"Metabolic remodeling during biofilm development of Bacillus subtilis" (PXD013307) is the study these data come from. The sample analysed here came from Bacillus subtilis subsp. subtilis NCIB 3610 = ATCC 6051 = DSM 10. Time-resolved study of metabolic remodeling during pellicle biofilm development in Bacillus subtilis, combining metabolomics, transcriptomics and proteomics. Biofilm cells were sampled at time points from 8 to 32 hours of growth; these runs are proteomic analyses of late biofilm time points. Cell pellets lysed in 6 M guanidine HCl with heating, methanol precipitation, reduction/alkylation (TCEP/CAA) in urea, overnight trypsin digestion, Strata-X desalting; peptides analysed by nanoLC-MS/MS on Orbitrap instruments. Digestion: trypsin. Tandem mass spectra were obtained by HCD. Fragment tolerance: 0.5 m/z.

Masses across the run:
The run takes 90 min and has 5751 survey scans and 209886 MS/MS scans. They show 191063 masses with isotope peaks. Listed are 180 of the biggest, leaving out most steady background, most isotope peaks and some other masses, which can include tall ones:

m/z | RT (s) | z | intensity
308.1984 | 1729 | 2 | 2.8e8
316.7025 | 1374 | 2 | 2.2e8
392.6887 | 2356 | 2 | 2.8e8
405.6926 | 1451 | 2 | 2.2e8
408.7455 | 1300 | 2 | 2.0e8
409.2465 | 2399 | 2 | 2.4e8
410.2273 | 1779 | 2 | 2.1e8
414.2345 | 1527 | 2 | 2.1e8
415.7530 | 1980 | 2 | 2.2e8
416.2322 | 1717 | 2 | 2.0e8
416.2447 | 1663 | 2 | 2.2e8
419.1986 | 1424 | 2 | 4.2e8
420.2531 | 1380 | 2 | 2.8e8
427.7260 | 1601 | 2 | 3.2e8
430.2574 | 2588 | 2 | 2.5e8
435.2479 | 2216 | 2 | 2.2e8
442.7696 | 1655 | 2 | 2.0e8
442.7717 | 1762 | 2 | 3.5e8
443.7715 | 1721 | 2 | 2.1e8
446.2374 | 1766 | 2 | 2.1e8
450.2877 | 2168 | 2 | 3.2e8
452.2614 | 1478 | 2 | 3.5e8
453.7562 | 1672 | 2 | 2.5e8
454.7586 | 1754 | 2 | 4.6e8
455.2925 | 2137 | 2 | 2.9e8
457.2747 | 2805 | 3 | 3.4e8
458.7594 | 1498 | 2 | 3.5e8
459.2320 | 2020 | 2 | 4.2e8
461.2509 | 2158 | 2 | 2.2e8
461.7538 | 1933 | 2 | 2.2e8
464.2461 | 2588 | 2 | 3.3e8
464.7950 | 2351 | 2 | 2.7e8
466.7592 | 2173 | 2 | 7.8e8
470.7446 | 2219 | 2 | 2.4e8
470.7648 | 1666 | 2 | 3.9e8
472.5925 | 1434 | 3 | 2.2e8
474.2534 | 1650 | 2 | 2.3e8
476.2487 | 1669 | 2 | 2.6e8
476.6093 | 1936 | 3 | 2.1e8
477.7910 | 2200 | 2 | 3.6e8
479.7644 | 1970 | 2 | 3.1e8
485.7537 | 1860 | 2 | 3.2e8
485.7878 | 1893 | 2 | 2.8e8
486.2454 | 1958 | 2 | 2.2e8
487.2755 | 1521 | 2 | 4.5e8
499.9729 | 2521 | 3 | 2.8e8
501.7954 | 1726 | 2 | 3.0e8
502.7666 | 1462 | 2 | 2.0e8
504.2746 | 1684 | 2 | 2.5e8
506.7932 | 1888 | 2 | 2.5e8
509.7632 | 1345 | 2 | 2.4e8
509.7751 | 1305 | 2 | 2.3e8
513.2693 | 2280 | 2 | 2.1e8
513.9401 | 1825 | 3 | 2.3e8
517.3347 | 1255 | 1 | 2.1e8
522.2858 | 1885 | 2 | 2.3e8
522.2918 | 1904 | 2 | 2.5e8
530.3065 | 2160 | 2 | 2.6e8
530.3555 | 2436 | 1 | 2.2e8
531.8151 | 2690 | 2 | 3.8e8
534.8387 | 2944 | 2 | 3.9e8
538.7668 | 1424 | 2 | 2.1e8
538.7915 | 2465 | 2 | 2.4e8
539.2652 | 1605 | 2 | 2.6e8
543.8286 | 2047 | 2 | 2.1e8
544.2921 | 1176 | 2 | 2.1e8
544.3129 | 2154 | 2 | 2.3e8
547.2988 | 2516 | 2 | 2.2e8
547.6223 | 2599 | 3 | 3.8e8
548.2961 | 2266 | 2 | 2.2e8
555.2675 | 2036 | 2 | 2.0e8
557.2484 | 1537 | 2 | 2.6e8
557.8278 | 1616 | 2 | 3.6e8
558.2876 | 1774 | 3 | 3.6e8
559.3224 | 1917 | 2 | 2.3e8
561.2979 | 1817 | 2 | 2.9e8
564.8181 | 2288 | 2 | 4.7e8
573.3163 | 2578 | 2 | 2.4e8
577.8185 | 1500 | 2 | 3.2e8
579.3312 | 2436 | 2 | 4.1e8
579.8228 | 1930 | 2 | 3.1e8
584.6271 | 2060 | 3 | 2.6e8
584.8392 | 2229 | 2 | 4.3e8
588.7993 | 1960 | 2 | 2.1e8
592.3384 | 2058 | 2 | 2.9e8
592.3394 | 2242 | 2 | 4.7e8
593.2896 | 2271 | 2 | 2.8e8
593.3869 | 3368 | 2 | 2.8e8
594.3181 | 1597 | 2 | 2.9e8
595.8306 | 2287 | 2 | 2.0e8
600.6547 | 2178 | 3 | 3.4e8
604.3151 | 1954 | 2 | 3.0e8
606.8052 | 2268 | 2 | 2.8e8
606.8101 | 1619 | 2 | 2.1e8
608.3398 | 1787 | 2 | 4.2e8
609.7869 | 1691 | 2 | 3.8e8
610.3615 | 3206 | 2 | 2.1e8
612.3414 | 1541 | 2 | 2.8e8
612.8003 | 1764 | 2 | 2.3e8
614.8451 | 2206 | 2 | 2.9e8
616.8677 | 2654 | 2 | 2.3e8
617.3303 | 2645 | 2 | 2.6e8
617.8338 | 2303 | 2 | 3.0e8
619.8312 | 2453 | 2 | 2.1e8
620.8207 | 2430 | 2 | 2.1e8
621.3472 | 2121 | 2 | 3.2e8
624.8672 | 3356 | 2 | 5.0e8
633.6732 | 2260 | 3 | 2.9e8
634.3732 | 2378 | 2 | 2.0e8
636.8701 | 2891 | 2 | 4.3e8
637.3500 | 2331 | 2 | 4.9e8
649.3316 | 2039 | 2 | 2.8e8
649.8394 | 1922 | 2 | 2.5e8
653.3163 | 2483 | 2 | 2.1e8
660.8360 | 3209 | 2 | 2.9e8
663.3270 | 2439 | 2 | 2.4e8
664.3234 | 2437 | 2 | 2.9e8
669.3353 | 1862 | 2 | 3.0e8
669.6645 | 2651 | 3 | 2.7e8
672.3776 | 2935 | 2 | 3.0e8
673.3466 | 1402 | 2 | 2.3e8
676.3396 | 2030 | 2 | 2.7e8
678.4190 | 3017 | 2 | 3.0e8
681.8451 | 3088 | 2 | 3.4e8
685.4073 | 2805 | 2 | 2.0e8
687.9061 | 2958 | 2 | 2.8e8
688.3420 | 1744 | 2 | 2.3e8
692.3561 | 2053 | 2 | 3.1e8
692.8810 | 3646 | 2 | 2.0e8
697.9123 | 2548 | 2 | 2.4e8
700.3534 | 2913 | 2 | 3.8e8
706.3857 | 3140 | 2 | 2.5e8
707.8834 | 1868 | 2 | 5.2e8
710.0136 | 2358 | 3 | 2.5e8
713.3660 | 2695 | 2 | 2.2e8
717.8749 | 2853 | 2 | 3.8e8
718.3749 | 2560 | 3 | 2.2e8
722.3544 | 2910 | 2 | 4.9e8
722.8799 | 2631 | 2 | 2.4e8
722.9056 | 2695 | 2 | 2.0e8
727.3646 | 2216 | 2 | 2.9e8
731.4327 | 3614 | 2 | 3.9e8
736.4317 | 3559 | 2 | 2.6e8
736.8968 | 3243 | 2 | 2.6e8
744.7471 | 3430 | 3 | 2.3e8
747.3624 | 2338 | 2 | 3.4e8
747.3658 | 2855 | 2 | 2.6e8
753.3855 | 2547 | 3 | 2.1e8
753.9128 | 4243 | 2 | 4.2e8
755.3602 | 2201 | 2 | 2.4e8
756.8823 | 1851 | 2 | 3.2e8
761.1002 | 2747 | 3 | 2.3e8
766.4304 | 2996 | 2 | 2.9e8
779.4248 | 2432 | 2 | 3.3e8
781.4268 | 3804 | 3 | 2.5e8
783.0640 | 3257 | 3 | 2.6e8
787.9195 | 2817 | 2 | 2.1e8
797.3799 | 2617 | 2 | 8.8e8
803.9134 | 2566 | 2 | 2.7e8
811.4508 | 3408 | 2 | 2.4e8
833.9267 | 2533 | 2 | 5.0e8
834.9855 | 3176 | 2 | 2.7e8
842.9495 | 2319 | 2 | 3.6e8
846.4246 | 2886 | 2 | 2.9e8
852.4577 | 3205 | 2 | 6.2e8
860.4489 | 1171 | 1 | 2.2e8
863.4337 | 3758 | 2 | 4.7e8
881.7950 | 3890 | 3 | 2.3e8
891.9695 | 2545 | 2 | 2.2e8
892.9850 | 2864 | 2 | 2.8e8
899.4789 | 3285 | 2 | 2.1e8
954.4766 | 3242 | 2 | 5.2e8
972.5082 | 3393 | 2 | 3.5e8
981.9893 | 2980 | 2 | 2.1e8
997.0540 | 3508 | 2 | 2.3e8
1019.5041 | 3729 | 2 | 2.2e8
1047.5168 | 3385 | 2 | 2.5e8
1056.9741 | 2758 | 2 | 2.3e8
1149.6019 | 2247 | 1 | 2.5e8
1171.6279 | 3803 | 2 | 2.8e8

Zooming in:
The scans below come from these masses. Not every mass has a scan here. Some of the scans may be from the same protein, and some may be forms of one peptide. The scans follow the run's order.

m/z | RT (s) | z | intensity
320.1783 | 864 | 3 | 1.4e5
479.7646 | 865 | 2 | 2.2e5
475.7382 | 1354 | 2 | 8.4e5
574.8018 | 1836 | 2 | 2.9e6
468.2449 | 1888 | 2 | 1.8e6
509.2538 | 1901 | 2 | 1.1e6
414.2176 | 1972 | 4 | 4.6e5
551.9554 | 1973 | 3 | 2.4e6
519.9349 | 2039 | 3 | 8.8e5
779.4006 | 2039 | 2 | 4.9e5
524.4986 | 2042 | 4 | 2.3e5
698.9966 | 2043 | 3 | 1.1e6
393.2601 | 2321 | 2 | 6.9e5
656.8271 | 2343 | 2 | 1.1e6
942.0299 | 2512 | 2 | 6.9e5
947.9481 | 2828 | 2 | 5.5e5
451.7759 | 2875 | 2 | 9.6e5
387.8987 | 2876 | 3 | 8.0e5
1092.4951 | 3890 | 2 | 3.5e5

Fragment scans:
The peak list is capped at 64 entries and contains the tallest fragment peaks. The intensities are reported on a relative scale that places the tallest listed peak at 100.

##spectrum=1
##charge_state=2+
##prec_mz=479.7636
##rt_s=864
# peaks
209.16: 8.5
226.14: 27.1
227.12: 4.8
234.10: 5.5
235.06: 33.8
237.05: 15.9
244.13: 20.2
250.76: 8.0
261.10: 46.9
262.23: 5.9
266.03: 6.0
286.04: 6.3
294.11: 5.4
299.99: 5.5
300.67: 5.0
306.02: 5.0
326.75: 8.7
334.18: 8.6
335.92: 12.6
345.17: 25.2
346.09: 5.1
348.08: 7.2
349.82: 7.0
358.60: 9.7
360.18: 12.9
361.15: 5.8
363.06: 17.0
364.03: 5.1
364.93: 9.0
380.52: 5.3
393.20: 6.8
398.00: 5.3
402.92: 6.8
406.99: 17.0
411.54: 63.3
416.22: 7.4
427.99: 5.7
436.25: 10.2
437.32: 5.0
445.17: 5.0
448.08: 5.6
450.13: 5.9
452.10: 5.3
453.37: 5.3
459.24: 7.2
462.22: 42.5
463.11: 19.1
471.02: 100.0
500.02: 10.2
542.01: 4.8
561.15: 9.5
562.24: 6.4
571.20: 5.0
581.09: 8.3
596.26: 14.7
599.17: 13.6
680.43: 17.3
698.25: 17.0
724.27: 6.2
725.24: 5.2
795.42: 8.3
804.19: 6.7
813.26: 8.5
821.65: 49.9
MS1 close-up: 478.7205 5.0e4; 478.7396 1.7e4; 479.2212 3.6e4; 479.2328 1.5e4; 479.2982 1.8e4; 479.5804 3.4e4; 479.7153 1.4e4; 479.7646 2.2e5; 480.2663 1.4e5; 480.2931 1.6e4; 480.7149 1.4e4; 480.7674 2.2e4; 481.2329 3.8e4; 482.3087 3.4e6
Putative peptide: HPQHVVNK
Probability: 99%
Peak identities: 235.06 (b2); 244.13 (y2-NH3); 250.76 (b4++); 261.10 (y2); 345.17 (b3-H2O); 360.18 (y3); 363.06 (b3); 364.03 (b3 isotope); 411.54 (y7++); 459.24 (y4); 471.02 (p-H2O++); 500.02 (b4); 571.20 (a5); 596.26 (y5); 599.17 (b5); 698.25 (b6); 724.27 (y6)

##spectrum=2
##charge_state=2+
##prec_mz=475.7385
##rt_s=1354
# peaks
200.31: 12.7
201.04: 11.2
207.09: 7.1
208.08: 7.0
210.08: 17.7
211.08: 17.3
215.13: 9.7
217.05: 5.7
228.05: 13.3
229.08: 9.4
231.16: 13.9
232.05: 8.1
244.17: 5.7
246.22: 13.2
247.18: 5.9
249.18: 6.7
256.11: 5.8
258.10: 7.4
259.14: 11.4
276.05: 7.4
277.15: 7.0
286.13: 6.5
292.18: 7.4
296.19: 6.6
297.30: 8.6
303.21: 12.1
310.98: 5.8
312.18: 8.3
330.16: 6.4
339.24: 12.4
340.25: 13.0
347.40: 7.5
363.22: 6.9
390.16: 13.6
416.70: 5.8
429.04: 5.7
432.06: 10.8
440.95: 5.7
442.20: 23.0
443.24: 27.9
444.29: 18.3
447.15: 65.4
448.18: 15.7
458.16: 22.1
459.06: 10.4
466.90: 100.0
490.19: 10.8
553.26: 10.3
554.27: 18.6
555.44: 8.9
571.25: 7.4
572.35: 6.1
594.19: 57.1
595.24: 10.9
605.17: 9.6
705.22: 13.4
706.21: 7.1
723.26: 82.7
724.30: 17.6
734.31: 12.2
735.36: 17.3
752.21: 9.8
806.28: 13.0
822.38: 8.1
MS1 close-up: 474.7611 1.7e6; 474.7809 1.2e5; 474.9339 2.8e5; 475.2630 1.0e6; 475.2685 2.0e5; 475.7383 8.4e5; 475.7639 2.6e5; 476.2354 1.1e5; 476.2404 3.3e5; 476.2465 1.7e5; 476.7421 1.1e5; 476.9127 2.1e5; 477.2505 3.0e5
Putative peptide: QVEFGSAGR
Probability: 99%
Peak identities: 210.08 (b2-H2O); 228.05 (b2); 232.05 (y2); 286.13 (y3-NH3); 303.21 (y3); 390.16 (y4); 447.15 (y5); 448.18 (y5 isotope); 466.90 (p-H2O++); 594.19 (y6); 595.24 (y6 isotope); 705.22 (y7-H2O); 723.26 (y7); 724.30 (y7 isotope); 822.38 (y8)

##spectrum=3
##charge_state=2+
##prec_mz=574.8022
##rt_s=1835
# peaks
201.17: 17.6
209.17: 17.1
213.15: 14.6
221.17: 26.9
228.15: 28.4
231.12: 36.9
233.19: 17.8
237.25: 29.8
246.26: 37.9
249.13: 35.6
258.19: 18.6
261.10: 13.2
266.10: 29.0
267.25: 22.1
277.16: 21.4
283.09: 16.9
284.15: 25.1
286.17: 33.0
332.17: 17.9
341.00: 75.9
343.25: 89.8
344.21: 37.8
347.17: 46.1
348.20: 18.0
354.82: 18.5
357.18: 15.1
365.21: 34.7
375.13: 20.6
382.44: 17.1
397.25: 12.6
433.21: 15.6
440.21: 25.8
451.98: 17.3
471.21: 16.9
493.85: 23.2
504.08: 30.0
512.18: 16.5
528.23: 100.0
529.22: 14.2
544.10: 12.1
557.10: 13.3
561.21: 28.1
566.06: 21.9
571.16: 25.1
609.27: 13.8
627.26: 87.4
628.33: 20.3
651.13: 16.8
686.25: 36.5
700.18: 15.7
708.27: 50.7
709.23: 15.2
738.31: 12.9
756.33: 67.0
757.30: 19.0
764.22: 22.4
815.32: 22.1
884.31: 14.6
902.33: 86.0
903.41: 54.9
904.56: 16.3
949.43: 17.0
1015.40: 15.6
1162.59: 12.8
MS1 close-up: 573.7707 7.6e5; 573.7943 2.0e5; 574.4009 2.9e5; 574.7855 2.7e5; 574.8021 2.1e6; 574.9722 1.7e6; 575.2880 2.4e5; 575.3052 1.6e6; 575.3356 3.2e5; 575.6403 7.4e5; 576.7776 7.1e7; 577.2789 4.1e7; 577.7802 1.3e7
Putative peptide: SGTFEVGGAPVK
Probability: 99%
Peak identities: 228.15 (b3-H2O or y2-H2O); 246.26 (y2 or b3); 343.25 (y3); 365.21 (a4); 375.13 (b4-H2O); 397.25 (y4-NH3); 471.21 (y5); 504.08 (b5-H2O); 528.23 (y6); 529.22 (y6 isotope); 566.06 (p-H2O++); 627.26 (y7); 628.33 (y7 isotope); 756.33 (y8); 757.30 (y8 isotope)

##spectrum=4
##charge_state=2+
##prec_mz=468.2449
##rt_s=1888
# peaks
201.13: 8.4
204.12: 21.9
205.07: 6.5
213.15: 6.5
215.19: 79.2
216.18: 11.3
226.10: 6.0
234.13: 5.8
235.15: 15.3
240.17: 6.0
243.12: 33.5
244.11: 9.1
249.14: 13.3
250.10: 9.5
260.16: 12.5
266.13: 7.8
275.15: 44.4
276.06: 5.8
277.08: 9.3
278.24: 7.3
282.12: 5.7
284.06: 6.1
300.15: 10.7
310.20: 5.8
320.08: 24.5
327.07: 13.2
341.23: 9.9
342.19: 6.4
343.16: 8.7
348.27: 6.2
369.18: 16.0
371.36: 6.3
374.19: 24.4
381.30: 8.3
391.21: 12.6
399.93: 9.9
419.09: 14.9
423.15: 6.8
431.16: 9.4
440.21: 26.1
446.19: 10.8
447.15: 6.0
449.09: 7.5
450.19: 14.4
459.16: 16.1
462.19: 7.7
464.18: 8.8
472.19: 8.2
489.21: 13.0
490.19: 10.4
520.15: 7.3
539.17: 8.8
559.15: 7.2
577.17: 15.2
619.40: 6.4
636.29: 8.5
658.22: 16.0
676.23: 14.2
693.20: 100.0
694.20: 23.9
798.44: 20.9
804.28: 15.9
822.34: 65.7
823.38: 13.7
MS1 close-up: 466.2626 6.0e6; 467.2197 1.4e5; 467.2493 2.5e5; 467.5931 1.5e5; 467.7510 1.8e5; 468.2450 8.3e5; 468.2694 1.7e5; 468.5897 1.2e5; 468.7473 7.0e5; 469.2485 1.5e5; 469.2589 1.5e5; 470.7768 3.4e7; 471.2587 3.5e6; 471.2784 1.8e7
Putative peptide: IEGFDVAGK
Probability: 99%
Peak identities: 204.12 (y2); 215.19 (a2); 226.10 (b2-NH3); 243.12 (b2); 275.15 (y3); 282.12 (b3-H2O); 300.15 (b3); 374.19 (y4); 447.15 (b4); 459.16 (p-H2O++); 472.19 (y5-NH3); 489.21 (y5); 636.29 (y6); 693.20 (y7); 694.20 (y7 isotope); 822.34 (y8); 823.38 (y8 isotope)

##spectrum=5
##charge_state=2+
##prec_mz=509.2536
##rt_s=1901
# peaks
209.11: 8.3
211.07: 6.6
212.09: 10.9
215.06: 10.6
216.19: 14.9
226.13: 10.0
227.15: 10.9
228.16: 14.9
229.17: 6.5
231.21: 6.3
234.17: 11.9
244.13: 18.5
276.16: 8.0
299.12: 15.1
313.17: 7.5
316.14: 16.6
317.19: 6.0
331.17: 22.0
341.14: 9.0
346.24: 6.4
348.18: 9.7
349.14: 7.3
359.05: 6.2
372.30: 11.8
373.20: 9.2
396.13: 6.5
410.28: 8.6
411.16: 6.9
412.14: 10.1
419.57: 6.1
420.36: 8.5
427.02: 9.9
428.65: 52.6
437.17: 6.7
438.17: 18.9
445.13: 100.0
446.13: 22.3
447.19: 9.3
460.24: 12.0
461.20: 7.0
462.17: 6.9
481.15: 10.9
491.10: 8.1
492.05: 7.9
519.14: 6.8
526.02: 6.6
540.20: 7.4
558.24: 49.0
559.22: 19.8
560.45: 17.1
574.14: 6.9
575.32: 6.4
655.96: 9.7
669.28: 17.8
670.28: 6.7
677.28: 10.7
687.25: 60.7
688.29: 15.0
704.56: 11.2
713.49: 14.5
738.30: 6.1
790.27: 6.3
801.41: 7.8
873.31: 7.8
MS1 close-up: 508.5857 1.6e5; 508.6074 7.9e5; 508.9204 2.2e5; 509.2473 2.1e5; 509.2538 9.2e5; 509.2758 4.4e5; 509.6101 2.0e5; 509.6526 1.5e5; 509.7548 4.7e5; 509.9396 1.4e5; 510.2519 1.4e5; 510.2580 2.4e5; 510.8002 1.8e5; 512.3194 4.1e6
Putative peptide: SGWELPNSK
Probability: 99%
Peak identities: 216.19 (y2-H2O); 234.17 (y2); 313.17 (b3-H2O); 331.17 (b3); 348.18 (y3); 437.17 (y7++); 445.13 (y4); 446.13 (y4 isotope); 460.24 (b4); 540.20 (y5-H2O); 558.24 (y5); 559.22 (y5 isotope); 687.25 (y6); 688.29 (y6 isotope); 873.31 (y7)

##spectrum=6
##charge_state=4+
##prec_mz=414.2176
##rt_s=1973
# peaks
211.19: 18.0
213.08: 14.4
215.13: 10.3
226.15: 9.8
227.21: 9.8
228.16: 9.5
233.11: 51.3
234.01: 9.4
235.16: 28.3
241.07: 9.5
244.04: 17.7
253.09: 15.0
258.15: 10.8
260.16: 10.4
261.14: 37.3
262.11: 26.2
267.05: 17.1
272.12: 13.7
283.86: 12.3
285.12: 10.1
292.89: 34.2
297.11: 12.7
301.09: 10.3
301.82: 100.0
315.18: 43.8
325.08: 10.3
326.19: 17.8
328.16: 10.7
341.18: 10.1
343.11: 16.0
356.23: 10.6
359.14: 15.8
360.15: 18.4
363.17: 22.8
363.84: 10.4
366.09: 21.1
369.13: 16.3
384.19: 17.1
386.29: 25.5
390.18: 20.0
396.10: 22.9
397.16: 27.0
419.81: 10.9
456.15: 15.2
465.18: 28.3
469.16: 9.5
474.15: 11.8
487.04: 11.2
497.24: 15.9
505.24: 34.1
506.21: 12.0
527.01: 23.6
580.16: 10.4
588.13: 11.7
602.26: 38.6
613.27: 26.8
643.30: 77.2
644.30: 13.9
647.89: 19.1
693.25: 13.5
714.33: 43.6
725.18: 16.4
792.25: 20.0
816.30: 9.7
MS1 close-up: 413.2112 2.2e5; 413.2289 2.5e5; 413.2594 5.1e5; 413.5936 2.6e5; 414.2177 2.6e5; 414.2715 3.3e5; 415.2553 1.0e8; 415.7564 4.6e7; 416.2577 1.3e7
Putative peptide: PYVIDHIVDPDKDK
Probability: 99%
Peak identities: 233.11 (a2); 261.14 (b2); 262.11 (y2); 301.82 (y5++); 360.15 (b3); 363.17 (b6++); 390.18 (y3); 419.81 (b7++); 469.16 (b8++); 505.24 (y4); 506.21 (y4 isotope); 527.01 (b9++); 602.26 (y5); 647.89 (y11++); 816.30 (y7)

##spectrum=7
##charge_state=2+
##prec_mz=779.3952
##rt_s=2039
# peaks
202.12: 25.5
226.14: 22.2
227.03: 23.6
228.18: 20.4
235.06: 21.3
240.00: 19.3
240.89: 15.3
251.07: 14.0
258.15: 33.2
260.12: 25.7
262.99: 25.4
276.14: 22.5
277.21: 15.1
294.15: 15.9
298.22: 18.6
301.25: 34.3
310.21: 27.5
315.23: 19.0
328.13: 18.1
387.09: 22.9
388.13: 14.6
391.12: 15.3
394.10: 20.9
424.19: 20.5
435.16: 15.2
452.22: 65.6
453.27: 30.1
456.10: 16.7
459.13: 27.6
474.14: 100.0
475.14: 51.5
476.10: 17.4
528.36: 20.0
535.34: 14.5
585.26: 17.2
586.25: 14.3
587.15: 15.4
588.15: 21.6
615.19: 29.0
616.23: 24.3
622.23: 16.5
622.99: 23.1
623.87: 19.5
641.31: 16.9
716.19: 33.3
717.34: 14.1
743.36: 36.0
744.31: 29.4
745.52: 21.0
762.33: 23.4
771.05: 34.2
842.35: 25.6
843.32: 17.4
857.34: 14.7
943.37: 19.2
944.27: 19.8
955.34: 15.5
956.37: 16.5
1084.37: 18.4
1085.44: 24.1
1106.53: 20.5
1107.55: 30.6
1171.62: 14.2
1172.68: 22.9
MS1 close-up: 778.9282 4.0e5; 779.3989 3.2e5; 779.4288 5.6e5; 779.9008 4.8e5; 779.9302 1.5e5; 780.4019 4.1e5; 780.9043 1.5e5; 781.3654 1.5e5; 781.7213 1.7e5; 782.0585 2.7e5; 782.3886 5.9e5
Putative peptide: NSLHYLNIEPTEK
Probability: 90%
Peak identities: 202.12 (b2); 276.14 (y2); 298.22 (b3-NH3); 315.23 (b3); 424.19 (a4); 435.16 (b4-NH3); 452.22 (b4); 456.10 (y4-H2O); 474.14 (y4); 585.26 (y5-H2O); 587.15 (a5); 615.19 (b5); 622.23 (y10++); 716.19 (y6); 717.34 (y6 isotope); 842.35 (b7); 843.32 (b7 isotope); 943.37 (y8); 955.34 (b8); 1084.37 (b9); 1106.53 (y9)

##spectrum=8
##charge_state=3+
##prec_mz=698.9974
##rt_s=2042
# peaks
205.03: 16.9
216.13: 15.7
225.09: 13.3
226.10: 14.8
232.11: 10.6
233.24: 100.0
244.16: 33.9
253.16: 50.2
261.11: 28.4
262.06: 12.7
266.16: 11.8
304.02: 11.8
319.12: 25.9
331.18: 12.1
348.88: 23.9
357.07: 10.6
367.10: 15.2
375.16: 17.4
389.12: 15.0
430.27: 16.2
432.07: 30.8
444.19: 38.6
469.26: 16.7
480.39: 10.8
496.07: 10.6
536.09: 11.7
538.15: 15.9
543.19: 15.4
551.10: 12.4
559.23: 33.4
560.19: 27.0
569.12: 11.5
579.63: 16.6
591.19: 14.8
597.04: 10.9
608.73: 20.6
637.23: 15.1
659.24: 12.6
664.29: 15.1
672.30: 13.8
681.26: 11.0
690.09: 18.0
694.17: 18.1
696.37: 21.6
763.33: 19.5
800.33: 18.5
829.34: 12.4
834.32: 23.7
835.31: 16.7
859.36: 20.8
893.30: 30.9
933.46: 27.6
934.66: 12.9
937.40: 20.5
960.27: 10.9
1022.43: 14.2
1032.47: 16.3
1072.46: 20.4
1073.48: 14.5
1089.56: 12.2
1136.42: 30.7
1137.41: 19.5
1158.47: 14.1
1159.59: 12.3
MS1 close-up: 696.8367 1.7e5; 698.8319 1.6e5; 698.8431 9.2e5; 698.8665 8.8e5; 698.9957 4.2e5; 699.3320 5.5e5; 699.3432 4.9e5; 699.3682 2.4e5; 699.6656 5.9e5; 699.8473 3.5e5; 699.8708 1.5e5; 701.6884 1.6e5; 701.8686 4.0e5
Putative peptide: DHNNGVGWGPTTYHDGVLR
Probability: 99%
Peak identities: 225.09 (a2); 253.16 (b2); 319.12 (b6++); 367.10 (b3); 430.27 (y7++); 444.19 (y4); 469.26 (b9++); 538.15 (b5); 559.23 (y5); 579.63 (y10++); 608.73 (y11++); 637.23 (b6); 694.17 (b7); 696.37 (y6); 859.36 (y7); 937.40 (b9); 1158.47 (y10); 1159.59 (y10 isotope)

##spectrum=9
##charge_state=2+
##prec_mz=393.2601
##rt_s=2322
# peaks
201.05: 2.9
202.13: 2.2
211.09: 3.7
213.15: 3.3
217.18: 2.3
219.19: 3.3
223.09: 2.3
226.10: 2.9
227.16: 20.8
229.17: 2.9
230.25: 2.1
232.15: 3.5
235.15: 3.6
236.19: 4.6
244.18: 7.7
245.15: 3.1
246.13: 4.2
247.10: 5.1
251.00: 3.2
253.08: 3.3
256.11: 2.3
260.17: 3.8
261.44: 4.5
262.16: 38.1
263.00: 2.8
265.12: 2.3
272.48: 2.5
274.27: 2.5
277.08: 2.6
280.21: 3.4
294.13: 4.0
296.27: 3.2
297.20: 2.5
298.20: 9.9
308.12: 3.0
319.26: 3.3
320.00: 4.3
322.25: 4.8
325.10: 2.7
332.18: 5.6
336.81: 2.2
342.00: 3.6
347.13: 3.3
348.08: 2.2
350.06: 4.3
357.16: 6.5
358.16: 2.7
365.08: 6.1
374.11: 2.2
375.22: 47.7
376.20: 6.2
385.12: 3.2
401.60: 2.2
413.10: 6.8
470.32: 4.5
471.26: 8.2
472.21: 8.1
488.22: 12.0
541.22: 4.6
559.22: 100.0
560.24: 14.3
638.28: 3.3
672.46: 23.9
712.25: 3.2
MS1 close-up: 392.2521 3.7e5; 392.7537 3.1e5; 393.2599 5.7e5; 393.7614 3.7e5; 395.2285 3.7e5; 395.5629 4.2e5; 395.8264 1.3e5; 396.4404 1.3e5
Putative peptide: LIAILDK
Probability: 99%
Peak identities: 227.16 (b2); 262.16 (y2); 298.20 (b3); 357.16 (y3-H2O); 375.22 (y3); 376.20 (y3 isotope); 470.32 (y4-H2O); 471.26 (y4-NH3); 488.22 (y4); 559.22 (y5); 560.24 (y5 isotope); 672.46 (y6)

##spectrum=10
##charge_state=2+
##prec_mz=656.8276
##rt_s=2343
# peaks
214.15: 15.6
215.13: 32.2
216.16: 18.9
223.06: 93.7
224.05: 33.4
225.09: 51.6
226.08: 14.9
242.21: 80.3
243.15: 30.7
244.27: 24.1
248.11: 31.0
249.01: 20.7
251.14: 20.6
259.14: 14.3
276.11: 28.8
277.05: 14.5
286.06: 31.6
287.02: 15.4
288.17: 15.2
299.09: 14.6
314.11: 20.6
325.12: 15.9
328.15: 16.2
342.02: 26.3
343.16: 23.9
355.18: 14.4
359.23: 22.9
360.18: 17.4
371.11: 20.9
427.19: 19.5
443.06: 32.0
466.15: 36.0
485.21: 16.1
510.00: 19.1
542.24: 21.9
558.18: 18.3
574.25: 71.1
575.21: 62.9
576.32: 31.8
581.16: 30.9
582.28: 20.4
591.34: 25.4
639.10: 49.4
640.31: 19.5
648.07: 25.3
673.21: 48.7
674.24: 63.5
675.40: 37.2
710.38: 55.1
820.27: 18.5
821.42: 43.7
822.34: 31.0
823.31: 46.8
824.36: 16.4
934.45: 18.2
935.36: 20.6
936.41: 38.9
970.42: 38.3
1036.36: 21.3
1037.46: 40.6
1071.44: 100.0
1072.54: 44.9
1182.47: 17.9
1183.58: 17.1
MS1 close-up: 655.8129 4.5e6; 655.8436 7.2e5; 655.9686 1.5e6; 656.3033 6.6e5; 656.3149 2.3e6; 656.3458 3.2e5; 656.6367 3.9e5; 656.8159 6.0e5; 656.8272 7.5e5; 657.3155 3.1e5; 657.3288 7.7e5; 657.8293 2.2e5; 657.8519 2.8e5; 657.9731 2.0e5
Putative peptide: IQTFLEDSMTK
Probability: 99%
Peak identities: 214.15 (a2); 225.09 (b2-NH3); 242.21 (b2); 248.11 (y2); 325.12 (b3-H2O); 343.16 (b3); 466.15 (y4); 581.16 (y5); 591.34 (y10-H2O++); 648.07 (p-H2O++); 710.38 (y6); 823.31 (y7); 824.36 (y7 isotope); 934.45 (b8); 970.42 (y8); 1071.44 (y9); 1072.54 (y9 isotope); 1182.47 (y10-NH3)

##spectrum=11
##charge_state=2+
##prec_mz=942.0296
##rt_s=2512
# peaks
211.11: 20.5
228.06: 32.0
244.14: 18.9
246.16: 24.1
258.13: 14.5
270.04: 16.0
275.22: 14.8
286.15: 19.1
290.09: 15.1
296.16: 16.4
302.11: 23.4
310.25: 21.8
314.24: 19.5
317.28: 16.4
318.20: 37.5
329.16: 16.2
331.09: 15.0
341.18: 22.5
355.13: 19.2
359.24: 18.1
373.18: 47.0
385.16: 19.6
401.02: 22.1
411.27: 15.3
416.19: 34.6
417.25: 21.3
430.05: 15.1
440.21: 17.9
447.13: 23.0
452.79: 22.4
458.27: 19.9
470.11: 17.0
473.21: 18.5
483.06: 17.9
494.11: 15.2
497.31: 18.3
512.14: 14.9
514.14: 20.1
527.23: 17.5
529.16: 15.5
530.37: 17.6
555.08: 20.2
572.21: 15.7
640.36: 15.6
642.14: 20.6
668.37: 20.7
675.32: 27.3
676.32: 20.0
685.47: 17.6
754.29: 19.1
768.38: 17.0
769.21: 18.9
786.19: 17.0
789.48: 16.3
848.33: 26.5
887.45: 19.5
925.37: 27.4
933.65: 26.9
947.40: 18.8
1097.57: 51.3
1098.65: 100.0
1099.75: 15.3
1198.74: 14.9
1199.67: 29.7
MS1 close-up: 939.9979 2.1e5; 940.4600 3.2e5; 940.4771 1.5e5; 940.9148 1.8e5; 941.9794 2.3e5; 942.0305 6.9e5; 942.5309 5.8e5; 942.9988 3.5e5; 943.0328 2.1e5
Putative peptide: AKEENLTPIVIGSDVAVK
Probability: 99%
Peak identities: 228.06 (y2-H2O); 246.16 (y2); 317.28 (y3); 329.16 (b3); 416.19 (y4); 440.21 (b4-H2O); 458.27 (b4); 514.14 (y5-NH3); 555.08 (b5-NH3); 572.21 (b5); 668.37 (b6-NH3); 675.32 (y7); 685.47 (b6); 768.38 (b7-H2O); 786.19 (b7); 887.45 (y9); 1097.57 (y11); 1198.74 (y12)

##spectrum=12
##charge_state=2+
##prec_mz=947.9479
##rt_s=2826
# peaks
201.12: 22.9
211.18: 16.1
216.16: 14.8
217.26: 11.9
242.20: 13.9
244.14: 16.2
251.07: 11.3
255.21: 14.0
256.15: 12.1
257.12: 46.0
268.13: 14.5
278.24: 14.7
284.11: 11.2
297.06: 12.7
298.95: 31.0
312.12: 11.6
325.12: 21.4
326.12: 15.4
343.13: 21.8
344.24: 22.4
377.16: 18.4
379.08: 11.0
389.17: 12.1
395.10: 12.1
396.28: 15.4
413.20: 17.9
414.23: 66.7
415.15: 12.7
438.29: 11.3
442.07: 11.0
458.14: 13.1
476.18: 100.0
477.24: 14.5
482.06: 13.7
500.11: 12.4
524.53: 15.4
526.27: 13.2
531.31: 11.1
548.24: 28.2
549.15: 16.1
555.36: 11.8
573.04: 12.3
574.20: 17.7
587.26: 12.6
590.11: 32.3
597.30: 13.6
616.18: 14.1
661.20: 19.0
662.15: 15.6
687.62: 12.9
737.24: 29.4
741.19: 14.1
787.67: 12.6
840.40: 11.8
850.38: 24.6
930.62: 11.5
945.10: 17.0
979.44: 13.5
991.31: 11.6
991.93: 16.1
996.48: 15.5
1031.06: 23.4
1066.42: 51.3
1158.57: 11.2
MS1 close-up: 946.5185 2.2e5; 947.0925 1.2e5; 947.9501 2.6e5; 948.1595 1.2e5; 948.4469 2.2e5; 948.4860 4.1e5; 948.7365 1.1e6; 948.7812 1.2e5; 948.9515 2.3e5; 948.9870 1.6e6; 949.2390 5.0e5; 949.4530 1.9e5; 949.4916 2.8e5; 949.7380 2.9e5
Putative peptide: AGQSSSDPVSEIFNPTMK
Probability: 99%
Peak identities: 257.12 (b3); 278.24 (y2); 344.24 (b4); 379.08 (y3); 413.20 (b5-H2O); 414.23 (b5-NH3); 415.15 (b5-NH3 isotope); 458.14 (y4-H2O); 476.18 (y4); 477.24 (y4 isotope); 500.11 (b6-H2O); 590.11 (y5); 616.18 (b7-NH3); 737.24 (y6); 850.38 (y7); 979.44 (y8); 1066.42 (y9); 1158.57 (b12)

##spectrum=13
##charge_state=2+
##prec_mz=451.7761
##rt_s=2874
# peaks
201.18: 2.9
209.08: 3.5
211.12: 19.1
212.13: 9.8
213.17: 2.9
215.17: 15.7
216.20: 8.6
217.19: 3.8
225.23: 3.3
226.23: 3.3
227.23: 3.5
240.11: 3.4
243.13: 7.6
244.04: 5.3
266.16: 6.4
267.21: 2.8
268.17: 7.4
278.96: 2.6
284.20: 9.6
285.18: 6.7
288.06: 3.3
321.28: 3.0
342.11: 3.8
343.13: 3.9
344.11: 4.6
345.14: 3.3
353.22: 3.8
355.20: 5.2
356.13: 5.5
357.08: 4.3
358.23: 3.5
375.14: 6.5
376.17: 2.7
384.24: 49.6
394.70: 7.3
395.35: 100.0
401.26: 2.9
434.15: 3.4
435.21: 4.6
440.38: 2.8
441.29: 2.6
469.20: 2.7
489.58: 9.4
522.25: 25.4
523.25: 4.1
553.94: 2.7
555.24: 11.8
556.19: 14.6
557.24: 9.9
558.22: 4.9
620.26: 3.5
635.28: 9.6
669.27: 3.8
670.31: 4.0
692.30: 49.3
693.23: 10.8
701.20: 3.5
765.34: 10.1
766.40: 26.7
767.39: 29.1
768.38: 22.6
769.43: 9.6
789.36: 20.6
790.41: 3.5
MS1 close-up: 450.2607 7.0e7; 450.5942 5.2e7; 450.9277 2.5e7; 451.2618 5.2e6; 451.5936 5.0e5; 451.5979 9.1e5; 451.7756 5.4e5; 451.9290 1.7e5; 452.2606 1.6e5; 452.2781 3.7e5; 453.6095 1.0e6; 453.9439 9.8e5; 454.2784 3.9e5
Putative peptide: LPGISFLR
Probability: 99%
Peak identities: 211.12 (b2); 240.11 (a3); 268.17 (b3); 288.06 (y2); 353.22 (a4); 395.35 (y7++); 435.21 (y3); 522.25 (y4); 523.25 (y4 isotope); 635.28 (y5); 692.30 (y6); 693.23 (y6 isotope); 789.36 (y7); 790.41 (y7 isotope)

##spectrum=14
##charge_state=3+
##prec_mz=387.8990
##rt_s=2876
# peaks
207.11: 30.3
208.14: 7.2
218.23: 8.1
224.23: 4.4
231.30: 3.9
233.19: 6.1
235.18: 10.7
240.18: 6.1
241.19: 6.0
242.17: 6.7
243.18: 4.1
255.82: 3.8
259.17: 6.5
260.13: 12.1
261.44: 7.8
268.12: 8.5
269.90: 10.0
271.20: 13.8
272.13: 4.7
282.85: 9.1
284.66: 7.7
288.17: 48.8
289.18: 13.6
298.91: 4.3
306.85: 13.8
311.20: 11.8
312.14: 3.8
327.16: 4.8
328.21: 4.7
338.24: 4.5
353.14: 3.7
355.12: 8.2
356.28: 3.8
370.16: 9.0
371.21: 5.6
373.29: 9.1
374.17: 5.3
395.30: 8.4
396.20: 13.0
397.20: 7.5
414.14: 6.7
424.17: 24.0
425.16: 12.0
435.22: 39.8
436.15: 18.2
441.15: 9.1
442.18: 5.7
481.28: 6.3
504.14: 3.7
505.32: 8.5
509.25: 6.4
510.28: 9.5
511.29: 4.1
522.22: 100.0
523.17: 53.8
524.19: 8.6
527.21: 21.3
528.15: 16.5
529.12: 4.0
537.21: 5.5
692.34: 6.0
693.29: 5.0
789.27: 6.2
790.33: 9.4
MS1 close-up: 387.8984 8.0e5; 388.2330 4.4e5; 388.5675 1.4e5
Compared with scan 13, the neutral mass is about 259.14 Da heavier. Shared peaks include that scan's y2, y3, y4, y6 and y7++. Moved by the same mass: scan 13's b3 to 527.21 (b5 here).
Putative peptide: MKLPGISFLR
Probability: 99%
Peak identities: 218.23 (y3++); 260.13 (b2); 288.17 (y2); 355.12 (b3-H2O or b7-H2O++); 373.29 (b3); 395.30 (y7++); 435.22 (y3); 509.25 (b5-H2O); 510.28 (b5-NH3); 511.29 (b5-NH3 isotope); 522.22 (y4); 527.21 (b5); 692.34 (y6)

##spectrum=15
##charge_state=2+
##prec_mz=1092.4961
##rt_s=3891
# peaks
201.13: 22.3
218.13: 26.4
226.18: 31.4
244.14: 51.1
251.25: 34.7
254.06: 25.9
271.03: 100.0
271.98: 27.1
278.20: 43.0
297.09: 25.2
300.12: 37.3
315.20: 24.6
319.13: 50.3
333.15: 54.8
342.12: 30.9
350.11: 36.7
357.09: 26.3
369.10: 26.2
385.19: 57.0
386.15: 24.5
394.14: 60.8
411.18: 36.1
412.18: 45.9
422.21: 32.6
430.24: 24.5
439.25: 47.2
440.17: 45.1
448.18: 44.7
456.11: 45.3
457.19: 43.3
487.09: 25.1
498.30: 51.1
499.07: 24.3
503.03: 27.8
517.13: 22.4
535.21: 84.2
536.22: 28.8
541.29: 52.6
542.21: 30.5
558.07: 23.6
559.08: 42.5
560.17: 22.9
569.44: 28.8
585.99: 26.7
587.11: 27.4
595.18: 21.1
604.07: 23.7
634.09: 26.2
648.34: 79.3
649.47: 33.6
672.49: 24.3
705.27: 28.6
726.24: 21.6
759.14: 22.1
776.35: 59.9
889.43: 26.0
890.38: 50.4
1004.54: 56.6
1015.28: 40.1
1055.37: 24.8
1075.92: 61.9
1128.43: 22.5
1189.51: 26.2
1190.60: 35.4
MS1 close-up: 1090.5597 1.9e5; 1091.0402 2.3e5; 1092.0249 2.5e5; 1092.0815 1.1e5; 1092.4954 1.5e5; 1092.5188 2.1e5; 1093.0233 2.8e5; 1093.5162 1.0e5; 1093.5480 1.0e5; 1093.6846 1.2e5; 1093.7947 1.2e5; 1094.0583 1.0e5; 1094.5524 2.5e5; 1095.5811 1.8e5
Putative peptide: GGYLDGTDNYIFSFMGMAPK
Probability: 90%
Peak identities: 226.18 (y2-H2O); 244.14 (y2); 278.20 (b3); 297.09 (y3-H2O); 315.20 (y3); 503.03 (y5); 634.09 (y6); 1015.28 (y9); 1128.43 (y10)

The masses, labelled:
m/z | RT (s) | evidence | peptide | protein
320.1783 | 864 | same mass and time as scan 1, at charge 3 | HPQHVVNK | pbpB
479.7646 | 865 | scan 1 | HPQHVVNK | pbpB
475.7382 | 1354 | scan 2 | QVEFGSAGR | pbpB
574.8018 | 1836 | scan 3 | SGTFEVGGAPVK | pbpB
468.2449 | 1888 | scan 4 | IEGFDVAGK | pbpB
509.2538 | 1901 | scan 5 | SGWELPNSK | pbpB
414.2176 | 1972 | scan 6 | PYVIDHIVDPDKDK | pbpB
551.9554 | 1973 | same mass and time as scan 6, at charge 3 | PYVIDHIVDPDKDK | pbpB
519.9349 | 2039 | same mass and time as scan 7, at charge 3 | NSLHYLNIEPTEK | pbpB
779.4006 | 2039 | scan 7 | NSLHYLNIEPTEK | pbpB
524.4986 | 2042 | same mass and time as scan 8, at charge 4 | DHNNGVGWGPTTYHDGVLR | pbpB
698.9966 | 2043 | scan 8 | DHNNGVGWGPTTYHDGVLR | pbpB
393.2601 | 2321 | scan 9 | LIAILDK | pbpB
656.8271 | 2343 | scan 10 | IQTFLEDSMTK | pbpB
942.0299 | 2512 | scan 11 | AKEENLTPIVIGSDVAVK | pbpB
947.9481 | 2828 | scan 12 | AGQSSSDPVSEIFNPTMK | pbpB
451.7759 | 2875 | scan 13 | LPGISFLR | pbpB
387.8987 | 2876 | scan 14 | MKLPGISFLR | pbpB
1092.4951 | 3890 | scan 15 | GGYLDGTDNYIFSFMGMAPK | pbpB

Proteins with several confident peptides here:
- Scans 1, 2, 3, 4, 5, 6, 7, 8, 9, 10, 11, 12, 13, 14 and 15: 15 peptides of Penicillin-binding protein 2B (pbpB, Q07868). These scans cover residues 82-88, 96-103, 131-139, 152-161, 217-225, 245-255, 333-363, 447-460, 502-510, 520-539, 557-587 and 615-632 of its 713 residues.